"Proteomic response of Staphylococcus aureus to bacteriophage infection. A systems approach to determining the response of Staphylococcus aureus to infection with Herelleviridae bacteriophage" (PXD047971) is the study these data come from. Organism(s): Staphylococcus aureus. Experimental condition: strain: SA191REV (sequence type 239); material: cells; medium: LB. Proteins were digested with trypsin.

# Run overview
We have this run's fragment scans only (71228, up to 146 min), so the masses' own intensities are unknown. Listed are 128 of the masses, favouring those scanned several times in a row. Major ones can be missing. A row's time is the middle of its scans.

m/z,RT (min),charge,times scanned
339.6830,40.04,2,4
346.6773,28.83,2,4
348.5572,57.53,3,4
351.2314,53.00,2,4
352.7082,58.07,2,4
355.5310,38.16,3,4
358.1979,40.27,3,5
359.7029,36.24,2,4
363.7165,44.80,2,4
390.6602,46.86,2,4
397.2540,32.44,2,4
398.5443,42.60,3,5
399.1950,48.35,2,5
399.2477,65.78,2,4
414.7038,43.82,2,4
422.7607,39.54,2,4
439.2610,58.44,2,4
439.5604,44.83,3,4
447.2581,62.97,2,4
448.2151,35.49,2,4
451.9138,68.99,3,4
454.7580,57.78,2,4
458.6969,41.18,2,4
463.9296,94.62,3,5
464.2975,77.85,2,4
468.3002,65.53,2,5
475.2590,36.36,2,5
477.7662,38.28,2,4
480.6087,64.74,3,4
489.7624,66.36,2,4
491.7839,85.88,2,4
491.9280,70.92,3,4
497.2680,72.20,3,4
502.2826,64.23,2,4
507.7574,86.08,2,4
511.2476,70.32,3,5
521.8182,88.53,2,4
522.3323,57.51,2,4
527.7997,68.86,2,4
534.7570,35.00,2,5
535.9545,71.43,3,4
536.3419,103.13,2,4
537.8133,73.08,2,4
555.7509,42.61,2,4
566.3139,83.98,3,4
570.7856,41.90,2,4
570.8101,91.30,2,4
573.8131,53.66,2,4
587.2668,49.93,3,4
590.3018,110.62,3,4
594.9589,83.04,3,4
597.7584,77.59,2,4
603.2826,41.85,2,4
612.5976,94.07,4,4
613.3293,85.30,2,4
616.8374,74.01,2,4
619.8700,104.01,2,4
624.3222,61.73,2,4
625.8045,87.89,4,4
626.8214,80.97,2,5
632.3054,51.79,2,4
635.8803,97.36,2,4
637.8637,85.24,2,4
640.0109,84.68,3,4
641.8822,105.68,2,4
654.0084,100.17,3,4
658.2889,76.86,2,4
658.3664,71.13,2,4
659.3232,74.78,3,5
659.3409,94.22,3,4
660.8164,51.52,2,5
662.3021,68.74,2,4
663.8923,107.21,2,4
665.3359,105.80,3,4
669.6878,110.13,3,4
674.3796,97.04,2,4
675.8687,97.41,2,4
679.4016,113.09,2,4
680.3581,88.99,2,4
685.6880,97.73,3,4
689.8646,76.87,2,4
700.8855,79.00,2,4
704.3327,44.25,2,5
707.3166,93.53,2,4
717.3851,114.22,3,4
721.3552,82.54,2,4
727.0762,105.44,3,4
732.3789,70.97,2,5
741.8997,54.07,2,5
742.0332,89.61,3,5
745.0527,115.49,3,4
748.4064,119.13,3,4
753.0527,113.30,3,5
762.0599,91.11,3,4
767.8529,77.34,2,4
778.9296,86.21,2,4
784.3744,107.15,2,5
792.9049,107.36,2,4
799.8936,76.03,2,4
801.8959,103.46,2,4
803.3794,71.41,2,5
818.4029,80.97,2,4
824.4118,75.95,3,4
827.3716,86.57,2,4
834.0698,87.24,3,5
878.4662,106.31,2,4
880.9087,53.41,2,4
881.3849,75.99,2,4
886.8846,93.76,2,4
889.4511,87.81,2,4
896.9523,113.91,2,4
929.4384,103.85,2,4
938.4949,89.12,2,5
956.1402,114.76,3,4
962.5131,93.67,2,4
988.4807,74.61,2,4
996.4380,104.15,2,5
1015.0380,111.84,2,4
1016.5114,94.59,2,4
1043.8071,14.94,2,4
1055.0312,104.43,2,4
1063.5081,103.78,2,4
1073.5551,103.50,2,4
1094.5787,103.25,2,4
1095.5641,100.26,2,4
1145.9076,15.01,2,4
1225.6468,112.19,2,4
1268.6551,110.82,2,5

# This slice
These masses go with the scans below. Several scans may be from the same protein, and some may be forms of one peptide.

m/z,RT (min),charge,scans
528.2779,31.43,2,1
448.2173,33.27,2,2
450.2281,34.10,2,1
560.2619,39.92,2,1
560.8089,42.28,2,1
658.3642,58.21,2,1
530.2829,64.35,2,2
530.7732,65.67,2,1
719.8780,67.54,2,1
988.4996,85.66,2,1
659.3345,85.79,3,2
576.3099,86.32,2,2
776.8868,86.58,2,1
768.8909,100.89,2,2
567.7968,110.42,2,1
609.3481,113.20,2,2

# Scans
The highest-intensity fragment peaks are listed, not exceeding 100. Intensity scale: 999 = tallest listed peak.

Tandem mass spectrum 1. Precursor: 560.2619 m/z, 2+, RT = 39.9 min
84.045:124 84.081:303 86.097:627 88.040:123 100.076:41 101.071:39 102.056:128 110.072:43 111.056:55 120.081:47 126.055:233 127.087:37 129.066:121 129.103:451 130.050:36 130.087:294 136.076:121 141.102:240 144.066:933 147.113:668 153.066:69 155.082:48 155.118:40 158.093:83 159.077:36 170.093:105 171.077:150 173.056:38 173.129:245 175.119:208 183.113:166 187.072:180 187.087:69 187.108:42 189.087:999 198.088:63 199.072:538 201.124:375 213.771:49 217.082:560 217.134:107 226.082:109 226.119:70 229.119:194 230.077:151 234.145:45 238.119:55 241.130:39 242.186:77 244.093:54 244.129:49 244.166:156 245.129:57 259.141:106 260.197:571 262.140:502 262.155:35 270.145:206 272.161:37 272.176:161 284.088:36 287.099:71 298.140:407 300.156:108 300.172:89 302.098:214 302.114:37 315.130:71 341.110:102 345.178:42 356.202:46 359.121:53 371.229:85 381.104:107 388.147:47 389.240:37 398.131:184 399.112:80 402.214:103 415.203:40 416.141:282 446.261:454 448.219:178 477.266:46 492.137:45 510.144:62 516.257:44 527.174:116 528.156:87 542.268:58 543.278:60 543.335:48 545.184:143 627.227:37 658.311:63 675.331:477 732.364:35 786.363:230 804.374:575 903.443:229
Top hit: DTVENDGEIK - secure, 99%
Assignments: 189.087 a2, 147.113 y1, 86.097 L/I immonium, 804.374 y7, 260.197 y2, 217.082 b2, 199.072 b2-H2O, 675.331 y6, 446.261 y4, 129.103 y1-H2O, 298.140 b3-H2O, 201.124 internal-TV, 84.081 K-NH3 immonium, 130.087 y1-NH3, 416.141 internal-ENDG, 173.129 internal-TV-CO, 786.363 y7-H2O, 903.443 y8, 302.098 internal-DGE, 229.119 internal-VE, 187.072 internal-GE, 183.113 internal-TV-H2O, 230.077 internal-ND, 102.056 E immonium, 84.045 E-H2O immonium, 88.040 a1, 226.082 internal-EN-H2O, 300.156 internal-GEI, 341.110 internal-END-H2O, 371.229 y3-H2O, 242.186 y2-H2O, 287.099 internal-NDG, 658.311 y6-NH3, 543.278 y5-H2O, 244.093 internal-EN, 359.121 internal-END, 173.056 internal-DG, 389.240 y3, 284.088 internal-DGE-H2O, 159.077 internal-GE-CO

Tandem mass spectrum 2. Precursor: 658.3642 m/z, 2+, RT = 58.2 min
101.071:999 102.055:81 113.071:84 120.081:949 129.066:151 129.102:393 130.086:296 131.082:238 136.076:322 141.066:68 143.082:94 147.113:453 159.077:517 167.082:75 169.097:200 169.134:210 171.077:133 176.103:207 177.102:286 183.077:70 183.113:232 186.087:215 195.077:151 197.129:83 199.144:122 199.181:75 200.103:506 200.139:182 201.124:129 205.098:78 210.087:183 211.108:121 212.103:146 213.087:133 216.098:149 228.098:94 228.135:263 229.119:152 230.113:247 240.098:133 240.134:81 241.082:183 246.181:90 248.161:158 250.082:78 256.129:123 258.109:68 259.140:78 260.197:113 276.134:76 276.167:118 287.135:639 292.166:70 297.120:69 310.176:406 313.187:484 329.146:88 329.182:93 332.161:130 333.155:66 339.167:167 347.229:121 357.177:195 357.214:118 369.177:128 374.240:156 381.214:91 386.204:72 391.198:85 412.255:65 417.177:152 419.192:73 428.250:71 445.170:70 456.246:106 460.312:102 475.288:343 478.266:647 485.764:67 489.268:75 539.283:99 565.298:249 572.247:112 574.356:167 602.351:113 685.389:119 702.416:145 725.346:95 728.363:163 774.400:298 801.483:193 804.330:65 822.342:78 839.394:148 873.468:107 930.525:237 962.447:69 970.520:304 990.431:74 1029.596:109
Top hit: TGQVEVQVTNIK - secure, 99%
Assignments: 101.071 Q immonium, 287.135 b3, 159.077 b2, 147.113 y1, 129.102 y1-H2O, 475.288 y4, 130.086 y1-NH3, 131.082 a2, 930.525 y8, 357.177 internal-QVE, 801.483 y7, 339.167 internal-QVE-H2O, 574.356 y5, 374.240 y3, 702.416 y6, 369.177 b4-NH3, 685.389 y6-NH3, 357.214 y3-NH3, 260.197 y2, 1029.596 y9, 456.246 internal-QVEV, 725.346 b7-NH3, 329.182 internal-QVT, 102.055 E immonium, 259.140 a3, 386.204 b4, 428.250 internal-VQVT, 141.066 b2-H2O

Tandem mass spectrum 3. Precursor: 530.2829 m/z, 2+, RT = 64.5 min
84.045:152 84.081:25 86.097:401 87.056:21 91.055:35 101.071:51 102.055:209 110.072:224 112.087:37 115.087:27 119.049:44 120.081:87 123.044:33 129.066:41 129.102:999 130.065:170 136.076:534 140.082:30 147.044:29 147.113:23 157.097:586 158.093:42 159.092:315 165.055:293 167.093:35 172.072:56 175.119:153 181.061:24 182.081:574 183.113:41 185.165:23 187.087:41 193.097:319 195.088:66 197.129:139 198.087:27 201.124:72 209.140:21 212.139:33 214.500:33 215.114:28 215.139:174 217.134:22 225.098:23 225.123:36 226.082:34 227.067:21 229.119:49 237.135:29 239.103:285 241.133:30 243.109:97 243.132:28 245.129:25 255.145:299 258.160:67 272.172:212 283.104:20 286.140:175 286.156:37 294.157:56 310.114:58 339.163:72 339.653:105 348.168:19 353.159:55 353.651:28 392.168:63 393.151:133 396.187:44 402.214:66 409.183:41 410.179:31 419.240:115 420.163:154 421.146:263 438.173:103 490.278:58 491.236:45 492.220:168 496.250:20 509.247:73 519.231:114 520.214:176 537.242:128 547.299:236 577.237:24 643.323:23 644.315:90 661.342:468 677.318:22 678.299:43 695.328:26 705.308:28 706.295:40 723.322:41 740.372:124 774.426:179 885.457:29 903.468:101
Top hit: GVEINGAFPR - secure, 99%
Assignments: 129.102 a2, 157.097 b2, 661.342 y6, 86.097 L/I immonium, 255.145 y2-NH3, 547.299 y5, 272.172 y2, 102.055 E immonium, 774.426 y7, 286.140 b3, 175.119 y1, 84.045 E-H2O immonium, 419.240 y3, 903.468 y8, 243.109 internal-NGA, 644.315 y6-NH3, 120.081 F immonium, 402.214 y3-NH3, 490.278 y4, 158.093 y1-NH3, 112.087 R-NH3 immonium, 87.056 N immonium

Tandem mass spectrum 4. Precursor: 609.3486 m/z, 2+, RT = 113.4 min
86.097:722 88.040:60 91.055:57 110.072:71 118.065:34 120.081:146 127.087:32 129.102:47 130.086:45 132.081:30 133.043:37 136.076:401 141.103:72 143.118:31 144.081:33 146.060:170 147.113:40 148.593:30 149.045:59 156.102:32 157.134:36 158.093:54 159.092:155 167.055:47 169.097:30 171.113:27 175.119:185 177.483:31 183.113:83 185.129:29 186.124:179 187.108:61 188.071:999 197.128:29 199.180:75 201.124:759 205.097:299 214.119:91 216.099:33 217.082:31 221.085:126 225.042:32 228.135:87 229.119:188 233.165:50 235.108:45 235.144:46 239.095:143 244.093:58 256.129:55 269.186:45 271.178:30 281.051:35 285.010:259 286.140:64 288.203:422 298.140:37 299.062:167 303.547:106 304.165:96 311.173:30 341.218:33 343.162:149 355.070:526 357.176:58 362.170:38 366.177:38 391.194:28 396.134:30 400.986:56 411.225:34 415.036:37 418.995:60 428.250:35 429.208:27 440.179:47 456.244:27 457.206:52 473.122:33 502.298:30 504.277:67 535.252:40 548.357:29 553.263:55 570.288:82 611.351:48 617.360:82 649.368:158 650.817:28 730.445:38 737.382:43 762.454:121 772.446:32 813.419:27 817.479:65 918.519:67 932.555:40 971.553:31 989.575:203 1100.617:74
Top hit: DLGGLIFVDLR - secure, 99%
Assignments: 201.124 a2, 86.097 L/I immonium, 288.203 y2, 989.575 y9, 229.119 b2, 175.119 y1, 649.368 y5, 343.162 b4, 120.081 F immonium, 762.454 y6, 228.135 internal-LGG, 286.140 b3, 88.040 a1, 158.093 y1-NH3, 932.555 y8, 362.170 internal-FVD, 428.250 a5, 341.218 internal-LGGL, 271.178 y2-NH3, 502.298 y4, 456.244 b5

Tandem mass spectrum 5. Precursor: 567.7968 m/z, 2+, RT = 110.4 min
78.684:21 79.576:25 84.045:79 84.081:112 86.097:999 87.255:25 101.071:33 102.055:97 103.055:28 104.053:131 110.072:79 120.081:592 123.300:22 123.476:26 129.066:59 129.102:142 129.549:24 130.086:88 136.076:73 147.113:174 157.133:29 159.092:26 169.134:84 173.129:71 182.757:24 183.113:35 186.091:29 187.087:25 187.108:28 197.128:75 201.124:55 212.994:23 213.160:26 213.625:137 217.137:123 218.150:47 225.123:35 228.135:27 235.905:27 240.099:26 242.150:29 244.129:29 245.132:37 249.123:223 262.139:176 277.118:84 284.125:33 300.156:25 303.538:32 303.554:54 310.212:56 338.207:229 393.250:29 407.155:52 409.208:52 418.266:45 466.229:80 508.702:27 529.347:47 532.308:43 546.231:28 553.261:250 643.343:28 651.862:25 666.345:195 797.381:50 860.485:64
Top hit: [Gln->pyro-Glu]-QLLMISGFDK - secure, 99%
Assignments: 86.097 L/I immonium, 120.081 F immonium, 553.261 y5, 338.207 b3, 666.345 y6, 262.139 y2, 147.113 y1, 129.102 y1-H2O, 104.053 M immonium, 217.137 internal-LM-CO, 84.081 K-NH3 immonium, 130.086 y1-NH3, 466.229 y4, 84.045 a1, 197.128 a2, 173.129 internal-IS-CO, 310.212 a3, 201.124 internal-IS, 407.155 internal-SGFD, 409.208 y3, 797.381 y7, 245.132 internal-LM, 225.123 b2, 183.113 internal-IS-H2O, 101.071 Q immonium, 244.129 y2-H2O

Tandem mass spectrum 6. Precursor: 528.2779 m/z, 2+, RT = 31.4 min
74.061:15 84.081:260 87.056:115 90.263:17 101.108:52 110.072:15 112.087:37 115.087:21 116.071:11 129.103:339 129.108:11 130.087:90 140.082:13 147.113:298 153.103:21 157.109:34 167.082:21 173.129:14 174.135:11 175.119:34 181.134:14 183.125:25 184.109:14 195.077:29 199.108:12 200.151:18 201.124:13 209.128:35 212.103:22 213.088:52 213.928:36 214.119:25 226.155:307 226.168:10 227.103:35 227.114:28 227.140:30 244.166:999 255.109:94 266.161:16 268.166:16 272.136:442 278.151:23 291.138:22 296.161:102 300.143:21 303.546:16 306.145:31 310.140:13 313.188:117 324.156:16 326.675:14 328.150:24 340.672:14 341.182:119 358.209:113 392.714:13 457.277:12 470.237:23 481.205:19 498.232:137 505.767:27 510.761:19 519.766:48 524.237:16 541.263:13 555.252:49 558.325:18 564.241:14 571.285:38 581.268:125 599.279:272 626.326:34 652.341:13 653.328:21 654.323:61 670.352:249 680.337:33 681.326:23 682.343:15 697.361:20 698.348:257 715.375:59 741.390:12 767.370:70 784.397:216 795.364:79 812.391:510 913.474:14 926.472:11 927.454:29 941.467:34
Top hit: RDPETVNPK - secure, 99%
Assignments: 244.166 y2, 812.391 b7, 272.136 b2, 129.103 y1-H2O, 226.155 y2-H2O, 147.113 y1, 599.279 b5, 84.081 K-NH3 immonium, 698.348 b6, 670.352 a6, 784.397 a7, 498.232 b4, 581.268 b5-H2O, 341.182 y3-NH3, 87.056 N immonium, 358.209 y3, 255.109 b2-NH3, 130.087 y1-NH3, 795.364 b7-NH3, 101.108 K immonium, 213.088 internal-DP, 519.766 prec-NH3(2+), 571.285 a5, 112.087 R-NH3 immonium, 227.103 internal-PE, 680.337 b6-H2O, 227.140 y2-NH3, 214.119 internal-VN, 328.150 internal-PET, 681.326 b6-NH3, 470.237 a4, 291.138 b5-H2O(2+), 212.103 internal-NP, 300.143 b5(2+), 481.205 b4-NH3, 558.325 y5, 74.061 T immonium, 173.129 internal-TV-CO, 184.109 internal-NP-CO, 340.672 b6-H2O(2+), 310.140 internal-PET-H2O, 392.714 y7(2+), 201.124 internal-TV, 541.263 internal-PETVN, 457.277 y4, 199.108 internal-PE-CO

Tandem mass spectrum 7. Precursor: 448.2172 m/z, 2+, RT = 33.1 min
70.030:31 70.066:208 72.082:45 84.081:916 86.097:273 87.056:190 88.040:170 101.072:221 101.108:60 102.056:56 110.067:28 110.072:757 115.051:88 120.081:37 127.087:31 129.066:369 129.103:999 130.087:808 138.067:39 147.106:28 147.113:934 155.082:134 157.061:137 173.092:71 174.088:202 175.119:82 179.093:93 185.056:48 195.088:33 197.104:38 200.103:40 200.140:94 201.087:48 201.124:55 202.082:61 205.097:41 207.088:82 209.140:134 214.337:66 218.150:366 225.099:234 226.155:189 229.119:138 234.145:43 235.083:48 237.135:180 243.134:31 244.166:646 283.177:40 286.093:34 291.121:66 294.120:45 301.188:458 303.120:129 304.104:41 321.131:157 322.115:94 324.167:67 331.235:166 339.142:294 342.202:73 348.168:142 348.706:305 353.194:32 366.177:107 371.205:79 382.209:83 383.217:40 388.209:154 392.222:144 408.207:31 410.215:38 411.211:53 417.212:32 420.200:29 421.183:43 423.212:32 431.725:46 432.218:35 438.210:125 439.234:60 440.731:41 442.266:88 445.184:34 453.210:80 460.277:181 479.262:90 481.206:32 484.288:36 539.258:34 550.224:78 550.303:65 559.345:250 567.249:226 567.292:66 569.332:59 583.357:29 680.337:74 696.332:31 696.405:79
Top hit: GAAEQYTR - probable, 90%
Assignments: 129.066 b2, 101.072 a2, 175.119 y1, 567.292 y4, 439.234 y3, 102.056 E immonium, 200.103 b3, 696.332 y5

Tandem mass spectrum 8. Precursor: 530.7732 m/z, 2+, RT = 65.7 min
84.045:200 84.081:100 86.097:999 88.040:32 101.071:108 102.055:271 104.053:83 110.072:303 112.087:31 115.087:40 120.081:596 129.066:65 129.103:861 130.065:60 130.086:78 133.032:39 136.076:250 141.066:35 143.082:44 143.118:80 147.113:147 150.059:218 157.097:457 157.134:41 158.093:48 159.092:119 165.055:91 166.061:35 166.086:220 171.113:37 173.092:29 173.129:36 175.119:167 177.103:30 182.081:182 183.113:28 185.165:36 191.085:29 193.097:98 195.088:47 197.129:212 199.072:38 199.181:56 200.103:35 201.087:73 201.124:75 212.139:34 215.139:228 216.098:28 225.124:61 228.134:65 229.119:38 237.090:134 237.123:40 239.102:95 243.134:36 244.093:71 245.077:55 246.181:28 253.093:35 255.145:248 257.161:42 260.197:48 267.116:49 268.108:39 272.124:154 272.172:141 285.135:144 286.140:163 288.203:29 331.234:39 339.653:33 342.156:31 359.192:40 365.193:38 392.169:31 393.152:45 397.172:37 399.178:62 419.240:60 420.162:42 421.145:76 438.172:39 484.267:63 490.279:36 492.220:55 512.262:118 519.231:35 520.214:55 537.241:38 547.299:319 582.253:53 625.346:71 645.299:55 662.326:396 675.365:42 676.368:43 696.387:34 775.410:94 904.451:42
Compared with scan 3, this peptide measures about 0.98 Da heavier. Recurring here: that scan's b2, b3, y1, y2, y3, y4 and y5. Shifted by that mass: that scan's y6 to 662.326, y7 to 775.410, y8 to 904.451.
Top hit: GVEIN[Deamidated]GAFPR - secure, 99%
Assignments: 86.097 L/I immonium, 129.103 a2, 120.081 F immonium, 157.097 b2, 662.326 y6, 547.299 y5, 102.055 E immonium, 255.145 y2-NH3, 215.139 internal-EI-CO, 84.045 E-H2O immonium, 175.119 y1, 286.140 b3, 272.172 y2, 101.071 internal-GA-CO, 775.410 y7, 201.124 internal-VE-CO, 244.093 internal-N[Deamidated]GA, 129.066 internal-GA, 225.124 internal-EI-H2O, 419.240 y3, 645.299 y6-NH3, 158.093 y1-NH3, 904.451 y8, 229.119 internal-VE, 490.279 y4, 243.134 internal-EI, 112.087 R-NH3 immonium

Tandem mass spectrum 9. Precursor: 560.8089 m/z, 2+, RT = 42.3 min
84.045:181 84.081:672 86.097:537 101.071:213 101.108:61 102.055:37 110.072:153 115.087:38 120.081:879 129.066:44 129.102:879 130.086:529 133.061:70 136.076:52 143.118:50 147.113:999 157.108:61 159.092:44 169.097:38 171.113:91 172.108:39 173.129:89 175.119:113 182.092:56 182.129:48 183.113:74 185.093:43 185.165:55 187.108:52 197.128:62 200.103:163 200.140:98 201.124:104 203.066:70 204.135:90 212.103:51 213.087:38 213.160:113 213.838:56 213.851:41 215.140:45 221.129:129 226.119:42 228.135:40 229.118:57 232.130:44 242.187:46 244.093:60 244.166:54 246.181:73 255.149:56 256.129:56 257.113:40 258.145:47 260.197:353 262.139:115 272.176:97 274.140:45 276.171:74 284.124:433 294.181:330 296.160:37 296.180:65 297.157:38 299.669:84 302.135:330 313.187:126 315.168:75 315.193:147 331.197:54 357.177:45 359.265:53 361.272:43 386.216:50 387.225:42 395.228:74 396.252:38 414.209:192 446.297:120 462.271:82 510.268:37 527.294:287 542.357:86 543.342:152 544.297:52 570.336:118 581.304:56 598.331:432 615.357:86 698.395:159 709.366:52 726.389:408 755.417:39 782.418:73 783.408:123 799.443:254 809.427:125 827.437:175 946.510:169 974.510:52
Top hit: RQELAQTFK - secure, 99%
Assignments: 147.113 y1, 129.102 y1-H2O, 120.081 F immonium, 84.081 K-NH3 immonium, 86.097 L/I immonium, 130.086 y1-NH3, 598.331 b5, 726.389 b6, 294.181 y2, 527.294 b4, 799.443 a7, 101.071 Q immonium, 414.209 b3, 84.045 E-H2O immonium, 827.437 b7, 946.510 a8, 698.395 a6, 313.187 internal-LAQ, 809.427 b7-H2O, 570.336 a5, 299.669 b5(2+), 395.228 y3, 276.171 y2-H2O, 101.108 K immonium, 581.304 b5-NH3, 709.366 b6-NH3, 974.510 b8, 386.216 a3, 102.055 E immonium, 510.268 b4-NH3

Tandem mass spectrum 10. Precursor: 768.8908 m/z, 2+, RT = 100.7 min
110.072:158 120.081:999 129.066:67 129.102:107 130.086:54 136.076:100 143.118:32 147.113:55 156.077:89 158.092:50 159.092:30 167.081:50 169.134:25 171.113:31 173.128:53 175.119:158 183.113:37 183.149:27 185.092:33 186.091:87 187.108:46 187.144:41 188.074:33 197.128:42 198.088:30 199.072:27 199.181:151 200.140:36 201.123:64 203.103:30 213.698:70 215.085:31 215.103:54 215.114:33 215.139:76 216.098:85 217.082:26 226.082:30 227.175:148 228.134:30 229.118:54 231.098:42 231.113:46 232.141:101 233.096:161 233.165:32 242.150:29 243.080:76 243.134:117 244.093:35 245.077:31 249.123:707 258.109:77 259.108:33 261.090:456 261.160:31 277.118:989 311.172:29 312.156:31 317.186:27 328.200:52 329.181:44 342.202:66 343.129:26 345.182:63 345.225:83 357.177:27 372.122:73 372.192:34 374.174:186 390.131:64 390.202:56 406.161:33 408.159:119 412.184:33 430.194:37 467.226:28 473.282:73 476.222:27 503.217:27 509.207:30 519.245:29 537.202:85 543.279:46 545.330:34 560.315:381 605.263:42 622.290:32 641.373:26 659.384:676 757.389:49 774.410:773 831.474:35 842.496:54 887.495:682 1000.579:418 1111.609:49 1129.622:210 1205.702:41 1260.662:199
Top hit: FEMELIDVSQLGR - secure, 99%
Assignments: 120.081 F immonium, 277.118 b2, 774.410 y7, 249.123 a2, 887.495 y8, 659.384 y6, 261.090 internal-EM, 1000.579 y9, 560.315 y5, 1129.622 y10, 1260.662 y11, 374.174 internal-MEL, 233.096 internal-EM-CO, 175.119 y1, 199.181 internal-LI-CO, 227.175 internal-LI, 408.159 b3, 243.134 internal-EL, 232.141 y2, 216.098 internal-SQ, 537.202 b4, 345.225 y3, 215.139 internal-EL-CO, 243.080 internal-EM-H2O, 473.282 y4, 372.122 internal-EME-H2O, 342.202 internal-LID, 390.131 internal-EME, 201.123 internal-ID-CO, 215.103 internal-DV, 229.118 internal-ID, 328.200 y3-NH3, 158.092 y1-NH3, 1111.609 y10-H2O, 757.389 y7-NH3, 187.108 internal-VS, 329.181 internal-SQL, 430.194 internal-DVSQ, 215.114 y2-NH3, 259.108 b2-H2O, 143.118 internal-LG-CO, 171.113 internal-LG, 198.088 internal-SQ-H2O, 509.207 a4, 311.172 internal-SQL-H2O, 242.150 internal-QL, 503.217 internal-EMEL, 641.373 y6-H2O

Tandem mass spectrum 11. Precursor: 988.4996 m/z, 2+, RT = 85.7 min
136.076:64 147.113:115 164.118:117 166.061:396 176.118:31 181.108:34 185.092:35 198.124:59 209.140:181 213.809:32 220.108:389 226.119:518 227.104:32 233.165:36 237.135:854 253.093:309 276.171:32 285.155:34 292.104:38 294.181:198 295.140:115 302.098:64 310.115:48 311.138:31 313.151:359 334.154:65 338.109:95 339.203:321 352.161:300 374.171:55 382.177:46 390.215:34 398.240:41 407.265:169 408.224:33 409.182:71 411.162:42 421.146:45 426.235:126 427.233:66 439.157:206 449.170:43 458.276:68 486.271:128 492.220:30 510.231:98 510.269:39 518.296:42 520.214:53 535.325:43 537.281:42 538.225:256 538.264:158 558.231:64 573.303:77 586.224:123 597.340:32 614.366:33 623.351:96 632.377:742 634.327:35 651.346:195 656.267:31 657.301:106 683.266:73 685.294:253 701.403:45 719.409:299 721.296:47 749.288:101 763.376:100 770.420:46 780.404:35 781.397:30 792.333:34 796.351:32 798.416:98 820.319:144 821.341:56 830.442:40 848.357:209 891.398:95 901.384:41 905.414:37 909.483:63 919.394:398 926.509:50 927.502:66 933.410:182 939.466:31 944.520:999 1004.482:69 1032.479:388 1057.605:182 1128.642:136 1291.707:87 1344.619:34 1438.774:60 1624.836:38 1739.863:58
Top hit: VHDGEFYALPQSPQLFK - secure, 99%
Assignments: 944.520 y8, 237.135 b2, 632.377 y5, 226.119 internal-PQ, 919.394 b8, 1032.479 b9, 313.151 internal-PQS, 339.203 internal-LPQ, 253.093 internal-HD, 352.161 b3, 719.409 y6, 538.225 b5, 685.294 b6, 848.357 b7, 439.157 internal-HDGE, 294.181 y2, 651.346 internal-PQSPQL, 1057.605 y9, 209.140 a2, 407.265 y3, 538.264 internal-PQSPQ, 1128.642 y10, 486.271 internal-PQLF, 426.235 internal-LPQS, 295.140 internal-PQS-H2O, 147.113 y1, 657.301 a6, 510.231 a5, 891.398 a8, 1291.707 y11, 409.182 b4, 1004.482 a9, 927.502 y8-NH3, 334.154 b3-H2O, 136.076 Y immonium, 302.098 internal-DGE, 1438.774 y12, 198.124 internal-PQ-CO, 1739.863 y15, 520.214 b5-H2O, 926.509 y8-H2O, 310.115 internal-HDG, 382.177 internal-FYA, 701.403 y6-H2O, 535.325 y4, 449.170 internal-DGEF, 518.296 y4-NH3, 901.384 b8-H2O, 830.442 y7-NH3, 1624.836 y14, 185.092 internal-SP, 1344.619 b12, 276.171 y2-H2O, 311.138 internal-FY

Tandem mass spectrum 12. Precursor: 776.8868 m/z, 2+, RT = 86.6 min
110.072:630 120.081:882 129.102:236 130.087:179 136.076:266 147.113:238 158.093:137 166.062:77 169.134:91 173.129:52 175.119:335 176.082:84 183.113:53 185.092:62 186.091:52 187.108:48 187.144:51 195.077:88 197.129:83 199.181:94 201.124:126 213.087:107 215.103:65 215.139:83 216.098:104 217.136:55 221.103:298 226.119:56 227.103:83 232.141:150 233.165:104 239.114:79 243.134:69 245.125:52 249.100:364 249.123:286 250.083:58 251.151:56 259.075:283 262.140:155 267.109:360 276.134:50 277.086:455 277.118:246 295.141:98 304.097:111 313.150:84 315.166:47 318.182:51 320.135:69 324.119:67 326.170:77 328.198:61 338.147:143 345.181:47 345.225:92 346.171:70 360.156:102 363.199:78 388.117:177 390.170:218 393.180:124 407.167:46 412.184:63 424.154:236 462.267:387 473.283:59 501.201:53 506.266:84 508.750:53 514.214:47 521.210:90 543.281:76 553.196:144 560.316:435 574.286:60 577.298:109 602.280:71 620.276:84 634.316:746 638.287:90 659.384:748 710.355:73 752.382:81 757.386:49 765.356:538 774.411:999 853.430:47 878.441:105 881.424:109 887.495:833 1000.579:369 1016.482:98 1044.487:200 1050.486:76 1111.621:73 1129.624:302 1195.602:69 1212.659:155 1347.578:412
Against scan 10, this peptide measures about 15.99 Da heavier. Recurring here: that scan's y3, y4, y5, y6, y7, y8, y9 and y10. Shifted by that mass: that scan's b3 to 424.154, b4 to 553.196.
Top hit: FEM[Oxidation]ELIDVSQLGR - secure, 99%
Assignments: 774.411 y7, 120.081 F immonium, 887.495 y8, 659.384 y6, 560.316 y5, 1000.579 y9, 175.119 y1, 1129.624 y10, 249.123 a2, 277.118 b2, 424.154 b3, 390.170 internal-M[Oxidation]EL, 1212.659 y11-CH4SO, 232.141 y2, 553.196 b4, 158.093 y1-NH3, 360.156 b3-CH4SO, 345.225 y3, 1111.621 y10-H2O, 602.280 b5-CH4SO, 328.198 y3-NH3, 473.283 y4, 757.386 y7-NH3, 315.166 internal-VSQ

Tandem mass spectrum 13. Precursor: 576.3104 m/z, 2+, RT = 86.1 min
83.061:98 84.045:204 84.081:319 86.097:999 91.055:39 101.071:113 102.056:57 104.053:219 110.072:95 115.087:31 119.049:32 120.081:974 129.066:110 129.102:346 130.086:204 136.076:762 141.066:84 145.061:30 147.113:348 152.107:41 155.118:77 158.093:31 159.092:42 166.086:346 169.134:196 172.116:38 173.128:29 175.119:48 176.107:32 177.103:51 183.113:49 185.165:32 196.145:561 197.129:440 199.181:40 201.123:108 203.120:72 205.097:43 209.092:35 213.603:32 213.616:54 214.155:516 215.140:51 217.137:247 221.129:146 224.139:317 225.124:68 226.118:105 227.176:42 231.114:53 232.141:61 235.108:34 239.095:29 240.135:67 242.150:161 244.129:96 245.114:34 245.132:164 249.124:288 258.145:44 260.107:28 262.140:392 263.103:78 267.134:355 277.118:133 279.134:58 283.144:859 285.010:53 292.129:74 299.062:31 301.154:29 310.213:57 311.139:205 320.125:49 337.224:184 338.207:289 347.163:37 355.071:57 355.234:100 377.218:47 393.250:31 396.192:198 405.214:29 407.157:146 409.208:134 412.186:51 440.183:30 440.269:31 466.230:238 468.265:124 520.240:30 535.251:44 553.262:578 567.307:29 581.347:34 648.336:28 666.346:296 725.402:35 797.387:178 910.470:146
Against scan 5, the neutral mass is about 17.03 Da heavier. Shared peaks include that scan's y1, y2, y3, y4, y5, y6 and y7. Moved by the same mass: that scan's b2 to 242.150, b3 to 355.234.
Top hit: QLLMISGFDK - secure, 99%
Assignments: 86.097 L/I immonium, 120.081 F immonium, 553.262 y5, 214.155 a2, 262.140 y2, 147.113 y1, 129.102 y1-H2O, 84.081 K-NH3 immonium, 224.139 b2-H2O, 666.346 y6, 338.207 b3-NH3, 217.137 internal-LM-CO, 466.230 y4, 104.053 M immonium, 130.086 y1-NH3, 84.045 Q-NH3 immonium, 337.224 b3-H2O, 797.387 y7, 245.132 internal-LM, 242.150 b2, 407.157 internal-SGFD, 910.470 y8, 409.208 y3, 468.265 b4-H2O, 101.071 a1, 201.123 internal-IS, 355.234 b3, 244.129 y2-H2O, 263.103 internal-FD, 292.129 internal-SGF, 225.124 b2-NH3, 240.135 internal-ISG-H2O, 177.103 internal-GF-CO, 320.125 internal-GFD, 183.113 internal-IS-H2O, 258.145 internal-ISG, 535.251 y5-H2O, 205.097 internal-GF, 227.176 internal-LL, 199.181 internal-LL-CO, 725.402 b7-H2O, 245.114 y2-NH3, 581.347 b5-H2O, 235.108 internal-FD-CO, 145.061 internal-SG, 405.214 internal-ISGF, 173.128 internal-IS-CO, 567.307 prec-H2O(2+), 648.336 y6-H2O

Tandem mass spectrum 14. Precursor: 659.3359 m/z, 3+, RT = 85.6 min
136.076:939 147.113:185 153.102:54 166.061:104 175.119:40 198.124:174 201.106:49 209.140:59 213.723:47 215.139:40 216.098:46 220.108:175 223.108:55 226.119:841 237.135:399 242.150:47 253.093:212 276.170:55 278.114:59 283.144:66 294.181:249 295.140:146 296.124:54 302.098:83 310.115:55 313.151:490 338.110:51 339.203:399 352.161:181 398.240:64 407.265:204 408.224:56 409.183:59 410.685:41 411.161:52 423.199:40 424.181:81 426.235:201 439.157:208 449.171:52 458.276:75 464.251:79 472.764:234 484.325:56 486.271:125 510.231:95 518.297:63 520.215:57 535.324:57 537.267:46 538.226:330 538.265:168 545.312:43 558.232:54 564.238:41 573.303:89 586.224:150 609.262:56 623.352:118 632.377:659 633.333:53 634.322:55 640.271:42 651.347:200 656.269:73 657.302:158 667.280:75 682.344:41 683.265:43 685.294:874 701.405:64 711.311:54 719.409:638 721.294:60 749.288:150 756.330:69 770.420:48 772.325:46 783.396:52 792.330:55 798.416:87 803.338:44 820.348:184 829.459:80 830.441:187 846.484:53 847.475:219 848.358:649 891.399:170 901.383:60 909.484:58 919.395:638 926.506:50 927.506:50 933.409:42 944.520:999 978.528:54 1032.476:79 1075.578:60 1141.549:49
Same neutral mass as scan 11, at another charge and at about the same time. Shared peaks include that scan's b9, y1, y2, y3, y4, y5, y6 and y8.
Top hit: VHDGEFYALPQSPQLFK - secure, 99%
Assignments: 944.520 y8, 136.076 Y immonium, 685.294 b6, 226.119 internal-PQ, 632.377 y5, 848.358 b7, 719.409 y6, 919.395 b8, 313.151 internal-PQS, 339.203 internal-LPQ, 237.135 b2, 538.226 b5, 294.181 y2, 472.764 y8(2+), 847.475 y7, 253.093 internal-HD, 439.157 internal-HDGE, 407.265 y3, 426.235 internal-LPQS, 651.347 internal-PQSPQL, 830.441 y7-NH3, 147.113 y1, 352.161 b3, 198.124 internal-PQ-CO, 891.399 a8, 538.265 internal-PQSPQ, 657.302 a6, 295.140 internal-PQS-H2O, 486.271 internal-PQLF, 510.231 a5, 302.098 internal-DGE, 829.459 y7-H2O, 1032.476 b9, 464.251 y8-NH3(2+), 667.280 b6-H2O, 701.405 y6-H2O, 518.297 y4-NH3, 901.383 b8-H2O, 209.140 a2, 409.183 b4, 520.215 b5-H2O, 535.324 y4, 310.115 internal-HDG, 276.170 y2-H2O, 927.506 y8-H2O+i, 926.506 y8-H2O, 242.150 internal-QL, 216.098 internal-QS

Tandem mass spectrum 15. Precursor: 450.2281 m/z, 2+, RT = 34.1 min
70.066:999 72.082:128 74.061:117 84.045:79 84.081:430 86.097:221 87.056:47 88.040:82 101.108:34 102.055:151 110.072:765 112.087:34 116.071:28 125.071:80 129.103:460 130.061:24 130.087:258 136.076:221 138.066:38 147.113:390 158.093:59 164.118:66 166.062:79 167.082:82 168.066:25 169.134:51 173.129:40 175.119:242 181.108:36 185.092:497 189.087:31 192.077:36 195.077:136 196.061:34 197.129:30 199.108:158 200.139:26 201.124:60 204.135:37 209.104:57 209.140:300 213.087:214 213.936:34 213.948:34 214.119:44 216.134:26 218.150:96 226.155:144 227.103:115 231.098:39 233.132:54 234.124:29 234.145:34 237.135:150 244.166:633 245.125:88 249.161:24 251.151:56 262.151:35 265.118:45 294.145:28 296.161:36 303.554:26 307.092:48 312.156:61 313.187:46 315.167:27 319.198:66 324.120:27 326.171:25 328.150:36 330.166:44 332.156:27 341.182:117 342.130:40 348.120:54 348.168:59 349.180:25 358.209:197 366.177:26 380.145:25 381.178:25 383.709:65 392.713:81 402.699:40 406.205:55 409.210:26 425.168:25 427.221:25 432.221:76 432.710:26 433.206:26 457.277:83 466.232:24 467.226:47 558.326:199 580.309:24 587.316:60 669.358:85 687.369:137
Compared with scan 6, the neutral mass is about 156.10 Da lighter. The peaks in common include that scan's y1, y2, y3, y4, y5 and y7(2+). Moved by the same mass: scan 6's b4 to 342.130 (b3 here).
Top hit: DPETVNPK - secure, 99%
Assignments: 70.066 P immonium, 244.166 y2, 185.092 a2, 129.103 y1-H2O, 84.081 K-NH3 immonium, 147.113 y1, 130.087 y1-NH3, 213.087 b2, 558.326 y5, 358.209 y3, 199.108 internal-PE-CO, 102.055 E immonium, 226.155 y2-H2O, 687.369 y6, 195.077 b2-H2O, 72.082 V immonium, 74.061 T immonium, 341.182 y3-NH3, 227.103 internal-PE, 669.358 y6-H2O, 457.277 y4, 88.040 a1, 392.713 y7(2+), 84.045 E-H2O immonium, 383.709 y7-H2O(2+), 312.156 internal-ETV-H2O, 201.124 internal-TV, 87.056 N immonium, 214.119 internal-VN, 330.166 internal-ETV, 173.129 internal-TV-CO, 342.130 b3, 231.098 internal-ET, 328.150 internal-PET, 101.108 K immonium, 324.120 b3-H2O, 315.167 internal-TVN, 427.221 internal-PETV, 425.168 b4-H2O
Likely co-fragmented peptide: HVETLTAK/2 at m/z 449.75, with 218.150 y2, 237.135 b2, 319.198 y3, 366.177 b3, 467.226 b4, 580.309 b5

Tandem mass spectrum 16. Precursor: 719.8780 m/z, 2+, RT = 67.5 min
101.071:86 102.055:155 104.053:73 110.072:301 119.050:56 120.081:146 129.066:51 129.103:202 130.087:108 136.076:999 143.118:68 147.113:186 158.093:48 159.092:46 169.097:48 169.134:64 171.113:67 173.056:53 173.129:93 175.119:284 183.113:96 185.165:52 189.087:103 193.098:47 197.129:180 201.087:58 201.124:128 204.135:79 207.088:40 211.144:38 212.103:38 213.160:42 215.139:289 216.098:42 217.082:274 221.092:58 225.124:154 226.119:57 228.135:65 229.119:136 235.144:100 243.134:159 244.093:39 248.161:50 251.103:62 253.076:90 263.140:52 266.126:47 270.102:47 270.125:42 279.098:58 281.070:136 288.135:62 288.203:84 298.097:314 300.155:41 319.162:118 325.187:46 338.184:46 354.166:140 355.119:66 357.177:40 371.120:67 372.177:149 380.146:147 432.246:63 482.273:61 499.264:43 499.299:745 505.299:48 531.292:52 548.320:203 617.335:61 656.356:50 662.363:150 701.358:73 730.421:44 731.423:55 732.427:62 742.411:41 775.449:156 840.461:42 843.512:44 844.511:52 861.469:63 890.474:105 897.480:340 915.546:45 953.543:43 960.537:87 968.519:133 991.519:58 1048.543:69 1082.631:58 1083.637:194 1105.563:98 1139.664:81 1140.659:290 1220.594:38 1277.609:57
Top hit: SEYVVEVQGTVTK - secure, 99%
Assignments: 136.076 Y immonium, 217.082 b2, 129.103 y1-H2O, 147.113 y1, 102.055 E immonium, 380.146 b3, 130.087 y1-NH3, 189.087 a2, 960.537 y9, 101.071 Q immonium, 861.469 y8, 732.427 y7, 248.161 y2, 505.299 y5

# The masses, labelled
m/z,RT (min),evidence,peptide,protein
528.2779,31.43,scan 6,RDPETVNPK,aspS
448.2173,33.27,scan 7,GAAEQYTR,aspS
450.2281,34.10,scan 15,DPETVNPK,aspS
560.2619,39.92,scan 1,DTVENDGEIK,aspS
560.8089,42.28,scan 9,RQELAQTFK,aspS
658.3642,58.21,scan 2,TGQVEVQVTNIK,aspS
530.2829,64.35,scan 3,GVEINGAFPR,aspS
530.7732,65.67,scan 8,GVEIN[Deamidated]GAFPR,aspS
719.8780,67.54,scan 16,SEYVVEVQGTVTK,aspS
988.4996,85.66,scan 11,VHDGEFYALPQSPQLFK,aspS
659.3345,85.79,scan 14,VHDGEFYALPQSPQLFK,aspS
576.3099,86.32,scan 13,QLLMISGFDK,aspS
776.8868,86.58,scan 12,FEM[Oxidation]ELIDVSQLGR,aspS
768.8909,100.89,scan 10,FEMELIDVSQLGR,aspS
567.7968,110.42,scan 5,[Gln->pyro-Glu]-QLLMISGFDK,aspS
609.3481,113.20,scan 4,DLGGLIFVDLR,aspS

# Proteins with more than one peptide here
- Scans 1, 2, 3, 4, 5, 6, 7, 8, 9, 10, 11, 12, 13, 14, 15 and 16: 12 peptides of Aspartate--tRNA ligase (aspS, P67014). These scans cover residues 31-41, 68-89, 92-103, 137-145, 188-214, 267-276, 295-307, 316-325 and 331-338 of its 588 residues.